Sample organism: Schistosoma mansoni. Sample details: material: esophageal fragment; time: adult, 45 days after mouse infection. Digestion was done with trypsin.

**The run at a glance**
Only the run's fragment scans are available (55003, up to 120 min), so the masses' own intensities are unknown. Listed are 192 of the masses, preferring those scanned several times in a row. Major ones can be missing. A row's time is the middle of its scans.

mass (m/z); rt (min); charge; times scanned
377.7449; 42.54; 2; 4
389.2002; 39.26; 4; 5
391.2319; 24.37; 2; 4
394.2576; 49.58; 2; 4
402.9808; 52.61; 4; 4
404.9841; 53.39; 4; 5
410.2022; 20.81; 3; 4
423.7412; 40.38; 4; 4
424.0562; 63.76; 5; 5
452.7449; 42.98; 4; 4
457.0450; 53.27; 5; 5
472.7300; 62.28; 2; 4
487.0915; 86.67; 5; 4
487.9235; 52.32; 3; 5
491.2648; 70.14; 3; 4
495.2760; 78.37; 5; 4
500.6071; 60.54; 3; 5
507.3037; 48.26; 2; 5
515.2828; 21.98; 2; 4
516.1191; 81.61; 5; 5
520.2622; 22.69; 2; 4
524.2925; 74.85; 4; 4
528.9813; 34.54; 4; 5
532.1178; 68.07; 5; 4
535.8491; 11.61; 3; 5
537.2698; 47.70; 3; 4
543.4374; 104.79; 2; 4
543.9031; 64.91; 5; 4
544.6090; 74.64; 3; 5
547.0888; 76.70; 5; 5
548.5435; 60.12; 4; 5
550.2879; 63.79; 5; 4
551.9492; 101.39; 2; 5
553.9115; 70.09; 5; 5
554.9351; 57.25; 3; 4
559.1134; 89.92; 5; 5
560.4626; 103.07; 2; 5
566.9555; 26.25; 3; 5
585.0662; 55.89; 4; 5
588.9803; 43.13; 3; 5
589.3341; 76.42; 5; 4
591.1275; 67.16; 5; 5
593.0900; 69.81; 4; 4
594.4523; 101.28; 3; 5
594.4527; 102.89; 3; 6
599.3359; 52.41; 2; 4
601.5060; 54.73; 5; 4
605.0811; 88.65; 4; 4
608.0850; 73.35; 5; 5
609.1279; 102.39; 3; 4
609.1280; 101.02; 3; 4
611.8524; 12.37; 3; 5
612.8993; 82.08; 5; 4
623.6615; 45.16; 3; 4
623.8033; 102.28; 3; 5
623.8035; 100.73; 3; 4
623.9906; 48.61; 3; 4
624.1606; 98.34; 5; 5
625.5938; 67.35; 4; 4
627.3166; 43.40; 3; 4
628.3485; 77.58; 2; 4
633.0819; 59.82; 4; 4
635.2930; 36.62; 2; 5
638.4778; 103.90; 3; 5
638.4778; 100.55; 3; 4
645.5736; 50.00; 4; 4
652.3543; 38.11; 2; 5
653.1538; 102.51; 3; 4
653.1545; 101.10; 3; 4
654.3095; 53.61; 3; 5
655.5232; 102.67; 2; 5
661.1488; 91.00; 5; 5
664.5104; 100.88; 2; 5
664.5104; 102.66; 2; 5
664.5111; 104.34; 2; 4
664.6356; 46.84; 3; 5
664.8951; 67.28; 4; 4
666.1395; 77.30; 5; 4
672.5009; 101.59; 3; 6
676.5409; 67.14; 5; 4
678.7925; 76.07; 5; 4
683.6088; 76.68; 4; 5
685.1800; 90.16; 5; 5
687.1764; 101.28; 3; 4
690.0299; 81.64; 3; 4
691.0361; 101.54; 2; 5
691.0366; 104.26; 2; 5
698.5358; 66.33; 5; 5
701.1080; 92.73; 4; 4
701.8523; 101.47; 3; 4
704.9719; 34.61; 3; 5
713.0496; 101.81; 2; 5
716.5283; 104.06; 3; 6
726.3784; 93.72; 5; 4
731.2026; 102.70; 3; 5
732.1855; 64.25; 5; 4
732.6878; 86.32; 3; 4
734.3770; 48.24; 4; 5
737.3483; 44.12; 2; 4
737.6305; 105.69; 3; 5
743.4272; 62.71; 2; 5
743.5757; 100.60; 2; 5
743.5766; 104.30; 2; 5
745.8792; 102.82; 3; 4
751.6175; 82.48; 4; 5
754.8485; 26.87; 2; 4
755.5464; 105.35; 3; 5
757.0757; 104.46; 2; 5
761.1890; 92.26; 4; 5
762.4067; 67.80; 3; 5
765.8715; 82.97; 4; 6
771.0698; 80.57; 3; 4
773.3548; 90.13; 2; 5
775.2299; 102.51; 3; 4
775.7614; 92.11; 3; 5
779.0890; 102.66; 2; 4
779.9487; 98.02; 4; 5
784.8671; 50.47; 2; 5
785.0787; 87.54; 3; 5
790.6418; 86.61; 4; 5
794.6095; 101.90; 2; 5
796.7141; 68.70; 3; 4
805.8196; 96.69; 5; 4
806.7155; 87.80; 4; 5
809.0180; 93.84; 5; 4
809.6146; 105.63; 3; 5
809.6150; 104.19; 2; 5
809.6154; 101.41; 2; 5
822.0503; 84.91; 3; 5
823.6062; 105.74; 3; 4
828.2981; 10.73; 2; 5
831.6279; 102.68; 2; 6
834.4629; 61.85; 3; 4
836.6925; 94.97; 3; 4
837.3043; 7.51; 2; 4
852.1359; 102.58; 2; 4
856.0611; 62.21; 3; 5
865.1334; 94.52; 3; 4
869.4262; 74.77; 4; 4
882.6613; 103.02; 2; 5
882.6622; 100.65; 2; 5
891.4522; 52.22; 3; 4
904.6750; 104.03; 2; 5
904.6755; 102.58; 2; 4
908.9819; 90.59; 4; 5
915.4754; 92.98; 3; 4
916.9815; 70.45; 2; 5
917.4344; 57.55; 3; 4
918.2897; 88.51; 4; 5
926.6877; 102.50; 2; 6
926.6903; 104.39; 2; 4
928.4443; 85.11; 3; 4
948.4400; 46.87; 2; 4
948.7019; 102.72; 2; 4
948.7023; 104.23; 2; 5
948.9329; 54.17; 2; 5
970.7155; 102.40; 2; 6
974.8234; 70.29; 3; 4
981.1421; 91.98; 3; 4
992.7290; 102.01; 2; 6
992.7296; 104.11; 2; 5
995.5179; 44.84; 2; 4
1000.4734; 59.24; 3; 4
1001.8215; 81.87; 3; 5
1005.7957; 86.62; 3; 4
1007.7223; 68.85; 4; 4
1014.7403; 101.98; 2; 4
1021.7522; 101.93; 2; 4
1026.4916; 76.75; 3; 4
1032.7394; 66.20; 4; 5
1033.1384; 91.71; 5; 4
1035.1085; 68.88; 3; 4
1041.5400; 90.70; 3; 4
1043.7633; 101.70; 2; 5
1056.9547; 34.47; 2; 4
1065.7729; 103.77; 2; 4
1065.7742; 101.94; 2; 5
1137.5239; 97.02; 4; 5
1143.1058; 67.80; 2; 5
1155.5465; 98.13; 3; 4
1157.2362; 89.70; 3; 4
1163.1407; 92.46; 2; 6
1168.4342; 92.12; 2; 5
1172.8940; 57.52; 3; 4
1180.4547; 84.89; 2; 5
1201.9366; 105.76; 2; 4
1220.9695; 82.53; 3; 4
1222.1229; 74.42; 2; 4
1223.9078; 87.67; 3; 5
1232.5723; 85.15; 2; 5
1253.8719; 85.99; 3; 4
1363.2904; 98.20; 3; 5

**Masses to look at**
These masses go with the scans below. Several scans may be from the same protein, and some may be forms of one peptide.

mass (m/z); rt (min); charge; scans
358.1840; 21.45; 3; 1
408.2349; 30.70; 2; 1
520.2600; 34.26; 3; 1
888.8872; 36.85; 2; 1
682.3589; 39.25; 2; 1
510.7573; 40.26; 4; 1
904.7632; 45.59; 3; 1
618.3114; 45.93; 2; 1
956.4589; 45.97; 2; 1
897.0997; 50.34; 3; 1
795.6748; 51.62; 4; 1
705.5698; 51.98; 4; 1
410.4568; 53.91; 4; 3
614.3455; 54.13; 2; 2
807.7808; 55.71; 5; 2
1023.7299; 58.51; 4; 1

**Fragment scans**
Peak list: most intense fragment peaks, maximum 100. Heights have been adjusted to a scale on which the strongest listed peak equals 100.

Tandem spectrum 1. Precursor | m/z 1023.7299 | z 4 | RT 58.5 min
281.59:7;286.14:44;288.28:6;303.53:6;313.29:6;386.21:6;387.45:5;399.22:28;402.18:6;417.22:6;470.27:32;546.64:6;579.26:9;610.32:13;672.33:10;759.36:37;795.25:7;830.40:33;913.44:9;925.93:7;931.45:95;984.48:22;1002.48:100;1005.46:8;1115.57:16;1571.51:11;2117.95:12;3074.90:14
Potential peptides: {"(+42.01)-VSGIQTIDTNHEDM(+15.99)IHDAQLDYYGTTLATASSDHSVK": 0.90}
From: Protein SEC13 homolog (A0A5K4F2P8)
Marked peaks:
| m/z | ion |
|---|---|
| 286.14 | b3 |
| 386.21 | int(SGIQ) |
| 399.22 | b4 |
| 470.27 | y4 |
| 610.32 | b6-H2O |
| 672.33 | y6 |
| 759.36 | y7 |
| 830.40 | y8 |
| 913.44 | y9-H2O |
| 931.45 | y9 |
| 984.48 | y10-H2O |
| 1002.48 | y10 |
| 1115.57 | y11 |

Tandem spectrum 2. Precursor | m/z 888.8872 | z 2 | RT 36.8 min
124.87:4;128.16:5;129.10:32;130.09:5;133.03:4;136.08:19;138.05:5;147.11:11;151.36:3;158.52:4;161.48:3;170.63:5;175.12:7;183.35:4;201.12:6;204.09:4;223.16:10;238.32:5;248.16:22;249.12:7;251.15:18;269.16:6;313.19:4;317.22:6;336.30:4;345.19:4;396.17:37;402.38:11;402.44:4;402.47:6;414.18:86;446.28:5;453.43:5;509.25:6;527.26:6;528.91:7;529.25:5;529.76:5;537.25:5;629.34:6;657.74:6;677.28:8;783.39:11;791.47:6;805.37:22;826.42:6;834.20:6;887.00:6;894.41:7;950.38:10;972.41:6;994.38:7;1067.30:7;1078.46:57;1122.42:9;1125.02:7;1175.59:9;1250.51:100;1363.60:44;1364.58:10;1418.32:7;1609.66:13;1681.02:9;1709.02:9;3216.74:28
Potential peptides: {"EFHLGDSGEPSSTYTK, carrying a sodium ion in place of a proton (+21.982 Da) at an undetermined site": 0.40}
From: Set, putative (G4LY72), if the peptide is right
Marked peaks:
| m/z | ion |
|---|---|
| 129.10 | y1-H2O |
| 130.09 | y1-NH3 |
| 136.08 | immonium Y |
| 147.11 | y1 |
| 223.16 | int(HL-CO) |
| 248.16 | y2 |
| 249.12 | a2 |
| 251.15 | int(HL) |
| 396.17 | b3-H2O |
| 414.18 | b3 |
| 509.25 | b4-H2O |
| 527.26 | b4 |
| 783.39 | y7 |
| 994.38 | b9 |
| 1078.46 | y10 |
| 1250.51 | y12 |
| 1363.60 | y13 |

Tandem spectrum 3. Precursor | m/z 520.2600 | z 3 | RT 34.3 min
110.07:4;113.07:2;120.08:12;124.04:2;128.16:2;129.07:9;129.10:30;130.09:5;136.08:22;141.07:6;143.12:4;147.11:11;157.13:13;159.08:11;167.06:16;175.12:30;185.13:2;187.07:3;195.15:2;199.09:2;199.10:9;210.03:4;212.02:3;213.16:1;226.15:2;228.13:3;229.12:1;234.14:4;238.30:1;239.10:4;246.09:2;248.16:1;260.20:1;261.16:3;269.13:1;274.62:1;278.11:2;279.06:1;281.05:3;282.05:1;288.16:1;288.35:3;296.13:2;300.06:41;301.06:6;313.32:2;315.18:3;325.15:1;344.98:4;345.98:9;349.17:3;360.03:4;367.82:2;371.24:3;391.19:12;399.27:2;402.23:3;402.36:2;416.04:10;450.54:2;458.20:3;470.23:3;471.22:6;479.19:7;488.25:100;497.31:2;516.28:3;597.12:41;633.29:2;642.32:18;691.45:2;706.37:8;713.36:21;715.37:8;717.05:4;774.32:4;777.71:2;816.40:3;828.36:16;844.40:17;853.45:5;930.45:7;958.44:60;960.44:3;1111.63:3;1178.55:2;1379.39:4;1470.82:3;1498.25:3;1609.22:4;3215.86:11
Potential peptides: {"AIGREDAMNIPSER": 0.99}
From: Putative wiskott-aldrich syndrome protein (A0A3Q0KIG0)
Marked peaks:
| m/z | ion |
|---|---|
| 157.13 | a2 |
| 175.12 | y1 |
| 185.13 | b2 |
| 391.19 | y3 |
| 458.20 | int(GRED) |
| 470.23 | y4-H2O |
| 471.22 | y4-NH3 |
| 488.25 | y4 |
| 642.32 | b6 |
| 713.36 | b7 |
| 715.37 | y6 |
| 816.40 | a8 |
| 844.40 | b8 |
| 930.45 | a9 |
| 958.44 | b9 |

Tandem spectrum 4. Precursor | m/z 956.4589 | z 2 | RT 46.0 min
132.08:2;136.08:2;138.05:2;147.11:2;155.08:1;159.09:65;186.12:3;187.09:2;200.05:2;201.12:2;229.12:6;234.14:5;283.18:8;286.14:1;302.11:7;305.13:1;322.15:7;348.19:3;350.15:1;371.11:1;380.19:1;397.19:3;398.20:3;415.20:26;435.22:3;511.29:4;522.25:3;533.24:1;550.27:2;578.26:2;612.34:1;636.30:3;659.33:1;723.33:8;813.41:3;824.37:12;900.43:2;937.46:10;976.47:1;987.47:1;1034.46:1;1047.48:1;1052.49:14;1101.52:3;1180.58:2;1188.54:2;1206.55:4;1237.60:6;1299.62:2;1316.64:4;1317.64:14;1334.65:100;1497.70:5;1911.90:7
Potential peptides: {"IDWYPGKDLTSNSSNSK": 0.99}
From: Set, putative (G4LY72)
Marked peaks:
| m/z | ion |
|---|---|
| 136.08 | immonium Y |
| 147.11 | y1 |
| 155.08 | int(PG) |
| 159.09 | immonium W |
| 186.12 | int(GK) |
| 201.12 | a2 |
| 229.12 | b2 |
| 234.14 | y2 |
| 283.18 | int(PGK) |
| 302.11 | int(DW) |
| 322.15 | int(WY-CO) |
| 348.19 | y3 |
| 350.15 | int(WY) |
| 397.19 | b3-H2O |
| 398.20 | int(PGKD) |
| 415.20 | b3 |
| 435.22 | y4 |
| 511.29 | int(PGKDL) |
| 522.25 | y5 |
| 550.27 | a4 |
| 578.26 | b4 |
| 612.34 | int(PGKDLT) |
| 636.30 | y6 |
| 723.33 | y7 |
| 824.37 | y8 |
| 937.46 | y9 |
| 1052.49 | y10 |
| 1180.58 | y11 |
| 1237.60 | y12 |
| 1316.64 | y13-H2O |
| 1317.64 | y13-NH3 |
| 1334.65 | y13 |
| 1911.90 | prec |

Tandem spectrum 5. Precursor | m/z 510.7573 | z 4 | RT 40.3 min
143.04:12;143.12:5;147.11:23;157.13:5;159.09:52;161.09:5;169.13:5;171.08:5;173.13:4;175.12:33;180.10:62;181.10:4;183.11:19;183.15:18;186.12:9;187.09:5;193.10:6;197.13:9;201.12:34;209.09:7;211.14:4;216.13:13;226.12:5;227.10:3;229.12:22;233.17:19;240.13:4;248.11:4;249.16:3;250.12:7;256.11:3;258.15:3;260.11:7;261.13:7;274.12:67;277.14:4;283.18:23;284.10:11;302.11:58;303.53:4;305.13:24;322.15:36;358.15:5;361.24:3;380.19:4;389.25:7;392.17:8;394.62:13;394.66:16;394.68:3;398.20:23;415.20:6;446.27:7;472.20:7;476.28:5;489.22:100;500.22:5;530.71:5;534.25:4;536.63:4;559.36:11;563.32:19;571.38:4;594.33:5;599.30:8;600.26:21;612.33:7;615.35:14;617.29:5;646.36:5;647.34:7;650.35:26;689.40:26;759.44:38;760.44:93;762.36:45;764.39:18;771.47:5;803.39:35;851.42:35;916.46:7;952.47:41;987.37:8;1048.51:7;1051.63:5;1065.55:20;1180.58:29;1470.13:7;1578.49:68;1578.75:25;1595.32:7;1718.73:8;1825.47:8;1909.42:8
Relative to scan 4, this peptide measures about 128.10 Da heavier. The peaks in common include that scan's b2, b3 and y1. Moved by the same mass: scan 4's y3 to 476.28 (y4 here), y4 to 563.32 (y5 here), y5 to 650.35 (y6 here), y6 to 764.39 (y7 here), y7 to 851.42 (y8 here).
Potential peptides: {"IDWYPGKDLTSNSSNSKK": 0.98}
From: Set, putative (G4LY72)
Marked peaks:
| m/z | ion |
|---|---|
| 147.11 | y1 |
| 159.09 | immonium W |
| 201.12 | a2 |
| 229.12 | b2 |
| 283.18 | int(PGK) |
| 398.20 | int(PGKD) |
| 415.20 | b3 |
| 476.28 | y4 |
| 563.32 | y5 |
| 612.33 | int(PGKDLT) |
| 650.35 | y6 |
| 764.39 | y7 |
| 851.42 | y8 |
| 952.47 | y9 |
| 1180.58 | y11 |

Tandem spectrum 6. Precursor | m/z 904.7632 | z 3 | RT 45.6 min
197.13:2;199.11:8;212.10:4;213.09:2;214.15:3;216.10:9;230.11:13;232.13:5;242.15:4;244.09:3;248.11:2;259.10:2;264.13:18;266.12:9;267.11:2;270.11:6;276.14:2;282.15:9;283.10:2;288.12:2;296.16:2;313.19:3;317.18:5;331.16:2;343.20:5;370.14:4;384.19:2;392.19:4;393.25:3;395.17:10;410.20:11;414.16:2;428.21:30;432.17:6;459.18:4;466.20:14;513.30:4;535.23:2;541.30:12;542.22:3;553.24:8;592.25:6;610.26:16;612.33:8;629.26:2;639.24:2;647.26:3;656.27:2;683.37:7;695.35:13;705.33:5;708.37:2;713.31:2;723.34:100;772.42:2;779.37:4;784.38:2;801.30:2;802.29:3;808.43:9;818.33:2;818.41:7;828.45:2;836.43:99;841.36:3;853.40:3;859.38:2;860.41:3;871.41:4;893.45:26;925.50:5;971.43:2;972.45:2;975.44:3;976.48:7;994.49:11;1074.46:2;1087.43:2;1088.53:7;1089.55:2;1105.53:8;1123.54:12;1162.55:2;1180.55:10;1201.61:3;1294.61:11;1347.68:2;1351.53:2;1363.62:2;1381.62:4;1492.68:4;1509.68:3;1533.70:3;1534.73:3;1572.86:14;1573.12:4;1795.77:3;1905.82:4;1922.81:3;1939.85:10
Potential peptides: {"GAHEASGLIGTEGNSQTSDQPTTQLAAA": 0.99}
From: Protein SEC13 homolog (A0A5K4F2P8)
Marked peaks:
| m/z | ion |
|---|---|
| 199.11 | int(PT) |
| 212.10 | int(QT-H2O) |
| 214.15 | int(QL-CO) |
| 216.10 | int(SQ) |
| 230.11 | int(QT) |
| 232.13 | y3 |
| 242.15 | int(QL) |
| 244.09 | int(DQ) |
| 248.11 | b3-H2O |
| 259.10 | int(GNS) |
| 266.12 | b3 |
| 267.11 | int(HE) |
| 270.11 | int(EAS-H2O) |
| 288.12 | int(EAS) |
| 313.19 | int(QLA) |
| 331.16 | int(TTQ) |
| 343.20 | int(TQL) |
| 395.17 | b4 |
| 428.21 | int(QPTT) |
| 432.17 | int(QTSD) |
| 466.20 | b5 |
| 535.23 | b6-H2O |
| 541.30 | int(PTTQL) |
| 553.24 | b6 |
| 592.25 | b7-H2O |
| 610.26 | b7 |
| 612.33 | int(PTTQLA) |
| 695.35 | a8 |
| 705.33 | b8-H2O |
| 723.34 | b8 |
| 772.42 | y8 |
| 808.43 | a9 |
| 818.41 | b9-H2O |
| 836.43 | b9 |
| 893.45 | b10 |
| 976.48 | b11-H2O |
| 994.49 | b11 |
| 1105.53 | b12-H2O |
| 1123.54 | b12 |
| 1162.55 | b13-H2O |
| 1294.61 | b14 |
| 1363.62 | b15-H2O |
| 1492.68 | b16-NH3 |
| 1795.77 | b19-NH3 |

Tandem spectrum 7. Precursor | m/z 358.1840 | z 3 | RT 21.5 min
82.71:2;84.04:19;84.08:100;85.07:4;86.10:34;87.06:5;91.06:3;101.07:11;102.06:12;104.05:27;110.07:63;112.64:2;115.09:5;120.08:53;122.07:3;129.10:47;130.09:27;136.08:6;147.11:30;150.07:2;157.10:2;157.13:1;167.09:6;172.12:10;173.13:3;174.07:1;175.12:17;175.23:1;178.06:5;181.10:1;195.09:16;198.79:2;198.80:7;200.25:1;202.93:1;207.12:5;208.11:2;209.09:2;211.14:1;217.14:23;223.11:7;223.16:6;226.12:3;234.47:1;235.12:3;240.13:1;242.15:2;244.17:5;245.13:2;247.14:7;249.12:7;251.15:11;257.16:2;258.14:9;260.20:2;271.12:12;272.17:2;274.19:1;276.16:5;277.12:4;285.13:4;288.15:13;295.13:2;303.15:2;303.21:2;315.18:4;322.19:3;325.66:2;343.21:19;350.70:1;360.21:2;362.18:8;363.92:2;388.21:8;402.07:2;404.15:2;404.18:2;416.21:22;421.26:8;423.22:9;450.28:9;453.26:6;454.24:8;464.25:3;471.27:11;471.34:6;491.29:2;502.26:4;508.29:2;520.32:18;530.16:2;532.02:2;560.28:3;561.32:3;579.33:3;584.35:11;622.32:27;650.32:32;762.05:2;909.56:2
Potential peptides: {"MRQPHFEK": 0.99}
From: Set, putative (G4LY72)
Marked peaks:
| m/z | ion |
|---|---|
| 84.04 | immonium E-H2O |
| 84.08 | immonium K-NH3 |
| 101.07 | immonium Q |
| 102.06 | immonium E |
| 104.05 | immonium M |
| 110.07 | immonium H |
| 120.08 | immonium F |
| 129.10 | y1-H2O |
| 130.09 | y1-NH3 |
| 147.11 | y1 |
| 258.14 | y2-H2O |
| 271.12 | b2-NH3 |
| 276.16 | y2 |
| 288.15 | b2 |
| 325.66 | b5++ |
| 388.21 | a3 |
| 416.21 | b3 |
| 423.22 | y3 |
| 560.28 | y4 |
| 622.32 | a5 |
| 650.32 | b5 |

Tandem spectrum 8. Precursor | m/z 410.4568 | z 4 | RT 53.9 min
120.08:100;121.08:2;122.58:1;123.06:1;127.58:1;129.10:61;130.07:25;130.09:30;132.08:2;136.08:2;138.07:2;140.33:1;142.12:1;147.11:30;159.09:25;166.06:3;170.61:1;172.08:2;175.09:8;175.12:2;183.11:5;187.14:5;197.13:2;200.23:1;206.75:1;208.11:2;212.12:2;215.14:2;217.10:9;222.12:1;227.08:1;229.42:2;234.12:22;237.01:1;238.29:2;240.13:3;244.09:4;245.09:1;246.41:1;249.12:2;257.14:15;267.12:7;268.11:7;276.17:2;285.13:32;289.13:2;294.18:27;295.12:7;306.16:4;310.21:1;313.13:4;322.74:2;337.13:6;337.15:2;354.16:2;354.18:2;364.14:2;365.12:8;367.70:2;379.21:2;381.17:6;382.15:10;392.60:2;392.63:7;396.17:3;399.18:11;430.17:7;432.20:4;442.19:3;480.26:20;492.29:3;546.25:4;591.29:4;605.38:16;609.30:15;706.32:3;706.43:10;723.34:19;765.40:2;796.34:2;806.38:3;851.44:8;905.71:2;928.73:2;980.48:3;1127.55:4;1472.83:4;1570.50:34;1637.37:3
Potential peptides: {"INFHFEKNEWFK": 0.99}
From: Set, putative (G4LY72)
Marked peaks:
| m/z | ion |
|---|---|
| 120.08 | immonium F |
| 121.08 | immonium F isotope |
| 129.10 | y1-H2O |
| 130.09 | y1-NH3 |
| 147.11 | y1 |
| 159.09 | immonium W |
| 244.09 | int(NE) |
| 257.14 | int(FH-CO) |
| 276.17 | y2-H2O |
| 285.13 | int(FH) |
| 294.18 | y2 |
| 306.16 | b7+++ |
| 399.18 | int(NFH) |
| 430.17 | int(NEW) |
| 432.20 | int(FHF) |
| 480.26 | y3 |
| 546.25 | int(NFHF) |
| 591.29 | y4-H2O |
| 609.30 | y4 |
| 706.32 | y5-NH3 |
| 723.34 | y5 |
| 851.44 | y6 |
| 980.48 | y7 |
| 1127.55 | y8 |

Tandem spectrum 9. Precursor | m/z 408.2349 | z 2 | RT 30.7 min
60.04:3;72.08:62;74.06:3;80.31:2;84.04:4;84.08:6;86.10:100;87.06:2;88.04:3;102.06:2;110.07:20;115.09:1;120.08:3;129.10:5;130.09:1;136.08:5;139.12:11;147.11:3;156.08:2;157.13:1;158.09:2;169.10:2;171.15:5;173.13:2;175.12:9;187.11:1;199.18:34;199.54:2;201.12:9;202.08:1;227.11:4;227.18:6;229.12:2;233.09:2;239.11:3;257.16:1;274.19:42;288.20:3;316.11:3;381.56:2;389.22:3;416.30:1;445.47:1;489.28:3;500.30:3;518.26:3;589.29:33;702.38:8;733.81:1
Potential peptides: {"LLAEDVR": 0.99}
From: Putative nuclear autoantigenic sperm protein (Nasp) (G4VNL6)
Marked peaks:
| m/z | ion |
|---|---|
| 72.08 | immonium V |
| 84.04 | immonium E-H2O |
| 86.10 | immonium L/I |
| 88.04 | immonium D |
| 102.06 | immonium E |
| 158.09 | y1-NH3 |
| 175.12 | y1 |
| 199.18 | a2 |
| 227.18 | b2 |
| 257.16 | y2-NH3 |
| 274.19 | y2 |
| 316.11 | int(AED) |
| 389.22 | y3 |
| 518.26 | y4 |
| 589.29 | y5 |
| 702.38 | y6 |

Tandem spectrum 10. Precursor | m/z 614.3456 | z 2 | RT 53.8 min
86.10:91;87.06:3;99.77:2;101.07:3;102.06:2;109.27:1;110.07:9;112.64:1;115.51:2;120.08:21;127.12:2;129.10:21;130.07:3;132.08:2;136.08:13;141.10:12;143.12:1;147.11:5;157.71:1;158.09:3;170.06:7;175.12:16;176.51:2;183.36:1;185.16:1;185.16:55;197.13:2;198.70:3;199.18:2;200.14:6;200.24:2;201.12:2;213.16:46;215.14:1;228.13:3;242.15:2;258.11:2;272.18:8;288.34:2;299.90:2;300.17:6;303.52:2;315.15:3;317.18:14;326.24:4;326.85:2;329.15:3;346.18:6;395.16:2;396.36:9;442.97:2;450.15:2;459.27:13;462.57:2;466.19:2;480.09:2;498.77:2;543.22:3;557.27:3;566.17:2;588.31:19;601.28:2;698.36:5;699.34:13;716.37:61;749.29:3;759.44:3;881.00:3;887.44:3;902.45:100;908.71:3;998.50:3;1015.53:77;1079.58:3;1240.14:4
Potential peptides: {"VIIWQEINGR": 0.99}
From: Protein SEC13 homolog (A0A5K4F2P8)
Marked peaks:
| m/z | ion |
|---|---|
| 86.10 | immonium L/I |
| 87.06 | immonium N |
| 101.07 | immonium Q |
| 102.06 | immonium E |
| 158.09 | y1-NH3 |
| 175.12 | y1 |
| 185.16 | a2 |
| 200.14 | int(IN-CO) |
| 213.16 | b2 |
| 228.13 | int(IN) |
| 258.11 | int(QE) |
| 272.18 | int(IW-CO) |
| 300.17 | int(IW) |
| 315.15 | int(WQ) |
| 326.24 | b3 |
| 329.15 | y3-NH3 |
| 346.18 | y3 |
| 459.27 | y4 |
| 557.27 | int(IWQE) |
| 588.31 | y5 |
| 698.36 | y6-H2O |
| 699.34 | y6-NH3 |
| 716.37 | y6 |
| 902.45 | y7 |
| 998.50 | y8-NH3 |
| 1015.53 | y8 |

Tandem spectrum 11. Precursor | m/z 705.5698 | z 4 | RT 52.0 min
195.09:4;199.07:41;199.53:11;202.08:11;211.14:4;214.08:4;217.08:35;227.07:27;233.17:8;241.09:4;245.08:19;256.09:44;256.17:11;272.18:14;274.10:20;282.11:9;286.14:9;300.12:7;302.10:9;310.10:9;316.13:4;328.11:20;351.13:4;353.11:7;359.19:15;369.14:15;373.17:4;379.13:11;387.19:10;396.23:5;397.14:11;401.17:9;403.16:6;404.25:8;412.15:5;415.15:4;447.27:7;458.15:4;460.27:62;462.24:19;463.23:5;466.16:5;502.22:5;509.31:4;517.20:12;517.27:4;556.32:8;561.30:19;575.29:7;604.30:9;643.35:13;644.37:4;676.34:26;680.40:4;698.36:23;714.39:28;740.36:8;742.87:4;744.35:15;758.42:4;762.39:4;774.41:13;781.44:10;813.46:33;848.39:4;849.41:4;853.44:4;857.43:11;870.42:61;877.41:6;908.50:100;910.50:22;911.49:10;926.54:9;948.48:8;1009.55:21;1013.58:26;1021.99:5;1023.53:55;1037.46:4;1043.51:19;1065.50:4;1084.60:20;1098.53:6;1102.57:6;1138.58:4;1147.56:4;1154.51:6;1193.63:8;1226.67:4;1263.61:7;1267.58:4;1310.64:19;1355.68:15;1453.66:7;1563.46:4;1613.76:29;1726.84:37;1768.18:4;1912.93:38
Potential peptides: {"EDTSSGNSEWIEETRLDGHTDWVR": 0.90}
From: Protein SEC13 homolog (A0A5K4F2P8)
Marked peaks:
| m/z | ion |
|---|---|
| 217.08 | a2 |
| 227.07 | b2-H2O |
| 245.08 | b2 |
| 286.14 | int(LDG) |
| 328.11 | b3-H2O |
| 403.16 | int(SEW) |
| 415.15 | b4-H2O |
| 460.27 | y3 |
| 575.29 | y4 |
| 676.34 | y5 |
| 742.87 | y12++ |
| 870.42 | y7 |
| 1098.53 | y9 |
| 1355.68 | y11 |
| 1613.76 | y13 |
| 1726.84 | y14 |
| 1912.93 | y15 |

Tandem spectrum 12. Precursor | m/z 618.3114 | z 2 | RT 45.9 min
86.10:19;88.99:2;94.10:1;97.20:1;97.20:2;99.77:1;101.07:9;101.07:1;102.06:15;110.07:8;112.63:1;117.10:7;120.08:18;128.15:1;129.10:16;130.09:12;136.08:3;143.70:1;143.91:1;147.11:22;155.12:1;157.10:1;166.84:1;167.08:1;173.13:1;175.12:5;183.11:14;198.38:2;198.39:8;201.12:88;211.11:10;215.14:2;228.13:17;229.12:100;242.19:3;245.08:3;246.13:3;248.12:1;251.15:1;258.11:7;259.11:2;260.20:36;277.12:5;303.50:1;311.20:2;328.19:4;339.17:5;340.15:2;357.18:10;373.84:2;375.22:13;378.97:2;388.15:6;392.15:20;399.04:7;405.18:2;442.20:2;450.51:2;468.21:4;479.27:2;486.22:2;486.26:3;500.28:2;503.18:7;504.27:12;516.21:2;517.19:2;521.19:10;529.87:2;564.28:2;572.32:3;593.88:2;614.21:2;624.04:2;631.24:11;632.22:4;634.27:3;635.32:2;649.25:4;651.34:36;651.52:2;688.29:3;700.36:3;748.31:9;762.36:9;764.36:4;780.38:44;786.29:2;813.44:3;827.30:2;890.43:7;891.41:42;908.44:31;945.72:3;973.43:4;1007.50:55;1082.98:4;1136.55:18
Potential peptides: {"VEVQEFEDIK": 0.99}
From: Set, putative (G4LY72)
Marked peaks:
| m/z | ion |
|---|---|
| 86.10 | immonium L/I |
| 101.07 | immonium Q |
| 102.06 | immonium E |
| 120.08 | immonium F |
| 129.10 | y1-H2O |
| 130.09 | y1-NH3 |
| 147.11 | y1 |
| 201.12 | a2 |
| 211.11 | b2-H2O |
| 228.13 | int(VQ) |
| 229.12 | b2 |
| 242.19 | y2-H2O |
| 245.08 | int(ED) |
| 258.11 | int(QE) |
| 259.11 | int(EF-H2O) |
| 260.20 | y2 |
| 277.12 | int(EF) |
| 328.19 | b3 |
| 339.17 | int(EVQ-H2O) |
| 357.18 | int(EVQ) |
| 375.22 | y3 |
| 392.15 | int(FED) |
| 405.18 | int(QEF) |
| 486.22 | int(EVQE) |
| 486.26 | y4-H2O |
| 504.27 | y4 |
| 521.19 | int(EFED) |
| 651.34 | y5 |
| 762.36 | y6-H2O |
| 780.38 | y6 |
| 890.43 | y7-H2O |
| 891.41 | y7-NH3 |
| 908.44 | y7 |
| 1007.50 | y8 |
| 1136.55 | y9 |

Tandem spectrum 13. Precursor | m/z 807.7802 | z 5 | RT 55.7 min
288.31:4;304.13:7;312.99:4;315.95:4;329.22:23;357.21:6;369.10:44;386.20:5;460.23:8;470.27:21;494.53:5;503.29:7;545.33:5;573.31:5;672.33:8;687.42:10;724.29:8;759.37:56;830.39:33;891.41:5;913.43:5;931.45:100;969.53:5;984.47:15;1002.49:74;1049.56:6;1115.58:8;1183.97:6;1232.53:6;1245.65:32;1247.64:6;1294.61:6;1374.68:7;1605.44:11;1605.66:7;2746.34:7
Potential peptides: {"VSGIQTIDTNHEDMIHDAQLDYYGTTLATASSDHSVK isolated at M+1": 0.75, "VSGIQTIDTN(+0.98)HEDMIHDAQLDYYGTTLATASSDHSVK": 0.10}
Either deamidation, or the instrument picked a heavier isotope.
From: Protein SEC13 homolog (A0A5K4F2P8)
Marked peaks (top candidate):
| m/z | ion |
|---|---|
| 329.22 | a4 |
| 357.21 | b4 |
| 386.20 | int(SGIQ) |
| 470.27 | y4 |
| 672.33 | y6 |
| 759.37 | y7 |
| 830.39 | y8 |
| 913.43 | y9-H2O |
| 931.45 | y9 |
| 984.47 | y10-H2O |
| 1002.49 | y10 |
| 1115.58 | y11 |
| 1374.68 | y14 |

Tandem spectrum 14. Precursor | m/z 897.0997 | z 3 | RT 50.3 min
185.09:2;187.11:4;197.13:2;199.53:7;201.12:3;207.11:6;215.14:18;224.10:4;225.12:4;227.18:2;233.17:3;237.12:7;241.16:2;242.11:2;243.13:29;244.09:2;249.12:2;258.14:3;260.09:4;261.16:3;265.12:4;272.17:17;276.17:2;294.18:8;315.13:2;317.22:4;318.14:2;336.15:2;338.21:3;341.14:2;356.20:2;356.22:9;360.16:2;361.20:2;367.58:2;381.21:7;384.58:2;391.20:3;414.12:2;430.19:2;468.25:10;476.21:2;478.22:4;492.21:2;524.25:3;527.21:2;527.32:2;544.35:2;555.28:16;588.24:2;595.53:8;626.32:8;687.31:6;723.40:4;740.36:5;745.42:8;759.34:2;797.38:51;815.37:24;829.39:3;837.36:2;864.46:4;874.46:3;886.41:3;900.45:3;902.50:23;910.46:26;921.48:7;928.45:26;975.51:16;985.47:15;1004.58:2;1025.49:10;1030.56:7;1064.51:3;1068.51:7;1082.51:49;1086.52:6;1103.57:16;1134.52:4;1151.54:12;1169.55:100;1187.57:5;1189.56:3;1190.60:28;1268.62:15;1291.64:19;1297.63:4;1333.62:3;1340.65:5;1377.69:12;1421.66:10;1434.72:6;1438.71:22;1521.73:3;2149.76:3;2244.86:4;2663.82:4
Potential peptides: {"VAESHYQLGTTYAVSGDLGNASSSFK": 0.99}
From: Putative nuclear autoantigenic sperm protein (Nasp) (G4VNL6)
Marked peaks:
| m/z | ion |
|---|---|
| 187.11 | int(VS) |
| 237.12 | int(TY-CO) |
| 258.14 | int(AVS) |
| 260.09 | int(SGD) |
| 265.12 | int(TY) |
| 276.17 | y2-H2O |
| 294.18 | y2 |
| 318.14 | int(TYA-H2O) |
| 336.15 | int(TYA) |
| 356.20 | int(LGNA) |
| 381.21 | y3 |
| 468.25 | y4 |
| 524.25 | b5 |
| 555.28 | y5 |
| 626.32 | y6 |
| 687.31 | b6 |
| 740.36 | y7 |
| 797.38 | y8 |
| 815.37 | b7 |
| 900.45 | a8 |
| 910.46 | y9 |
| 928.45 | b8 |
| 985.47 | b9 |
| 1025.49 | y10 |
| 1064.51 | y11-H2O |
| 1068.51 | b10-H2O |
| 1082.51 | y11 |
| 1086.52 | b10 |
| 1151.54 | y12-H2O |
| 1169.55 | y12 |
| 1187.57 | b11 |
| 1189.56 | b24-H2O++ |
| 1268.62 | y13 |
| 1333.62 | b12-NH3 |
| 1421.66 | b13 |

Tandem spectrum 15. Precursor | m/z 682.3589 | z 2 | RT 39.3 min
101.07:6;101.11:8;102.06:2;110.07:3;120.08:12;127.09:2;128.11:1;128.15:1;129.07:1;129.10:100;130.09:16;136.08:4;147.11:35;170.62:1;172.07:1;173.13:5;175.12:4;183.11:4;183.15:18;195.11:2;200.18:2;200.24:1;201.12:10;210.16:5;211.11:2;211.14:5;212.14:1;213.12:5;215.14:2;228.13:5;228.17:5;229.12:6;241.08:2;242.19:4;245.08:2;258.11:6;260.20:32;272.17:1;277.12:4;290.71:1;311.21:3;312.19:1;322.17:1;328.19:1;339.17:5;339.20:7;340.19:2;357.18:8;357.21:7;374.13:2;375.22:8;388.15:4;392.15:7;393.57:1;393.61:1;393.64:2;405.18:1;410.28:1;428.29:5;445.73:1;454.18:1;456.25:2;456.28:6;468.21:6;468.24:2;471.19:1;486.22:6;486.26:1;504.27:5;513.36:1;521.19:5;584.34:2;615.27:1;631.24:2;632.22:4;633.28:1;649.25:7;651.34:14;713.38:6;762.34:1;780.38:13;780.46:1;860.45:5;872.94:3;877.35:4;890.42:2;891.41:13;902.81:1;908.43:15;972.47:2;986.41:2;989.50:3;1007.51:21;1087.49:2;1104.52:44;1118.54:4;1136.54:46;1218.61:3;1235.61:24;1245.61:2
Relative to scan 12, the neutral mass is about 128.09 Da heavier. The peaks in common include that scan's y2, y3, y4, y5, y6, y7, y8 and y9. Moved by the same mass: scan 12's b2 to 357.21 (b3 here), b3 to 456.28 (b4 here).
Potential peptides: {"KVEVQEFEDIK": 0.99}
From: Set, putative (G4LY72)
Marked peaks:
| m/z | ion |
|---|---|
| 101.07 | immonium Q |
| 101.11 | a1 |
| 102.06 | immonium E |
| 120.08 | immonium F |
| 129.10 | y1-H2O |
| 130.09 | y1-NH3 |
| 147.11 | y1 |
| 200.18 | a2 |
| 201.12 | int(VE-CO) |
| 210.16 | b2-H2O |
| 211.11 | int(VE-H2O) |
| 211.14 | b2-NH3 |
| 228.13 | int(VQ) |
| 228.17 | b2 |
| 229.12 | int(VE) |
| 242.19 | y2-H2O |
| 245.08 | int(ED) |
| 258.11 | int(QE) |
| 260.20 | y2 |
| 277.12 | int(EF) |
| 328.19 | int(VEV) |
| 339.17 | int(EVQ-H2O) |
| 339.20 | b3-H2O |
| 340.19 | b3-NH3 |
| 357.18 | int(EVQ) |
| 357.21 | b3 |
| 374.13 | int(FED-H2O) |
| 375.22 | y3 |
| 392.15 | int(FED) |
| 405.18 | int(QEF) |
| 428.29 | a4 |
| 456.25 | int(VEVQ) |
| 456.28 | b4 |
| 486.22 | int(EVQE) |
| 486.26 | y4-H2O |
| 504.27 | y4 |
| 521.19 | int(EFED) |
| 584.34 | b5 |
| 651.34 | y5 |
| 713.38 | b6 |
| 780.38 | y6 |
| 860.45 | b7 |
| 890.42 | y7-H2O |
| 891.41 | y7-NH3 |
| 908.43 | y7 |
| 972.47 | b8-NH3 |
| 989.50 | b8 |
| 1007.51 | y8 |
| 1087.49 | b9-NH3 |
| 1104.52 | b9 |
| 1118.54 | y9-H2O |
| 1136.54 | y9 |
| 1235.61 | y10 |

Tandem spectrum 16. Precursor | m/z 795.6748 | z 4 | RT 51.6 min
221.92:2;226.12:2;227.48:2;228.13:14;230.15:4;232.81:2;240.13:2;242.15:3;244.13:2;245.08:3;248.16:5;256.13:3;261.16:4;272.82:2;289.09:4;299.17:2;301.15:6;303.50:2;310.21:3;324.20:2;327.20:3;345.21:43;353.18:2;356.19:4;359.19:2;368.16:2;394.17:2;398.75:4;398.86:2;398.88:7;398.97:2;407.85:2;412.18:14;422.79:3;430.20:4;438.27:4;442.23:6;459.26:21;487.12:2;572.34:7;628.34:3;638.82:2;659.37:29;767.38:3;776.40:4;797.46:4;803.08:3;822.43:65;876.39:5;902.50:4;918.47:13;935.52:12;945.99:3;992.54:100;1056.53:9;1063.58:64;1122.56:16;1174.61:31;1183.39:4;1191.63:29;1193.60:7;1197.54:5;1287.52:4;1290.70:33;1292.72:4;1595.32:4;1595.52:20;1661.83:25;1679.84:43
Potential peptides: {"GAATEKPSSNLHTIGSQPIVQAGIYSLNPTK": 0.99}
From: Putative wiskott-aldrich syndrome protein (A0A3Q0KIG0)
Marked peaks:
| m/z | ion |
|---|---|
| 226.12 | int(QP) |
| 228.13 | int(NL) |
| 230.15 | y2-H2O |
| 242.15 | int(AGI) |
| 244.13 | int(AAT) |
| 248.16 | y2 |
| 299.17 | int(VQA) |
| 301.15 | b4 |
| 310.21 | int(PIV) |
| 327.20 | y3-H2O |
| 345.21 | y3 |
| 356.19 | int(VQAG) |
| 359.19 | int(TEK) |
| 412.18 | b5-H2O |
| 430.20 | b5 |
| 438.27 | int(QPIV) |
| 442.23 | y4-NH3 |
| 459.26 | y4 |
| 572.34 | y5 |
| 638.82 | b13-H2O++ |
| 659.37 | y6 |
| 767.38 | b16-H2O++ |
| 776.40 | b16++ |
| 822.43 | y7 |
| 935.52 | y8 |
| 992.54 | y9 |
| 1056.53 | b11 |
| 1063.58 | y10 |
| 1174.61 | y11-NH3 |
| 1191.63 | y11 |
| 1193.60 | b12 |
| 1290.70 | y12 |
| 1661.83 | b17-H2O |
| 1679.84 | b17 |

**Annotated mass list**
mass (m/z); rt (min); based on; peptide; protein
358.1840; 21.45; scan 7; MRQPHFEK; Set, putative (G4LY72)
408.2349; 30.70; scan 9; LLAEDVR; Putative nuclear autoantigenic sperm protein (Nasp) (G4VNL6)
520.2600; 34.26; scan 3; AIGREDAMNIPSER; Putative wiskott-aldrich syndrome protein (A0A3Q0KIG0)
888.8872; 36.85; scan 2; EFHLGDSGEPSSTYTK plus a sodium ion in place of a proton (+21.982 Da), site not determined (only a guess); Set, putative (G4LY72), if the peptide is right
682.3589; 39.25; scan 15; KVEVQEFEDIK; Set, putative (G4LY72)
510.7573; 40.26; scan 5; IDWYPGKDLTSNSSNSKK; Set, putative (G4LY72)
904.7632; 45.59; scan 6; GAHEASGLIGTEGNSQTSDQPTTQLAAA; Protein SEC13 homolog (A0A5K4F2P8)
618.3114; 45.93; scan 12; VEVQEFEDIK; Set, putative (G4LY72)
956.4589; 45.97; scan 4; IDWYPGKDLTSNSSNSK; Set, putative (G4LY72)
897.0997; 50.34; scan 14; VAESHYQLGTTYAVSGDLGNASSSFK; Putative nuclear autoantigenic sperm protein (Nasp) (G4VNL6)
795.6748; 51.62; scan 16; GAATEKPSSNLHTIGSQPIVQAGIYSLNPTK; Putative wiskott-aldrich syndrome protein (A0A3Q0KIG0)
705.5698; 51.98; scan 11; EDTSSGNSEWIEETRLDGHTDWVR; Protein SEC13 homolog (A0A5K4F2P8)
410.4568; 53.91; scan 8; INFHFEKNEWFK; Set, putative (G4LY72)
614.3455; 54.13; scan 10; VIIWQEINGR; Protein SEC13 homolog (A0A5K4F2P8)
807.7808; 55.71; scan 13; VSGIQTIDTNHEDMIHDAQLDYYGTTLATASSDHSVK isolated at M+1 (uncertain); Protein SEC13 homolog (A0A5K4F2P8)
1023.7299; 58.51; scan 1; (+42.01)-VSGIQTIDTNHEDM(+15.99)IHDAQLDYYGTTLATASSDHSVK; Protein SEC13 homolog (A0A5K4F2P8)

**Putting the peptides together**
- Scans 1, 6, 10, 11 and 13: 4 peptides of Protein SEC13 homolog (A0A5K4F2P8). These scans cover residues 2-38, 83-92, 202-225 and 357-384 of its 384 residues.
- Scans 3 and 16: 2 peptides of Putative wiskott-aldrich syndrome protein (A0A3Q0KIG0). These scans cover residues 135-165 and 240-253 of its 485 residues.
- Scans 4, 5, 7, 8, 12 and 15: 6 peptides of Set, putative (G4LY72). These scans cover residues 58-65, 104-114, 119-130 and 153-170 of its 254 residues. Scan 2 may belong here too.
- Scans 9 and 14: 2 peptides of Putative nuclear autoantigenic sperm protein (Nasp) (G4VNL6). These scans cover residues 275-300 and 308-314 of its 435 residues.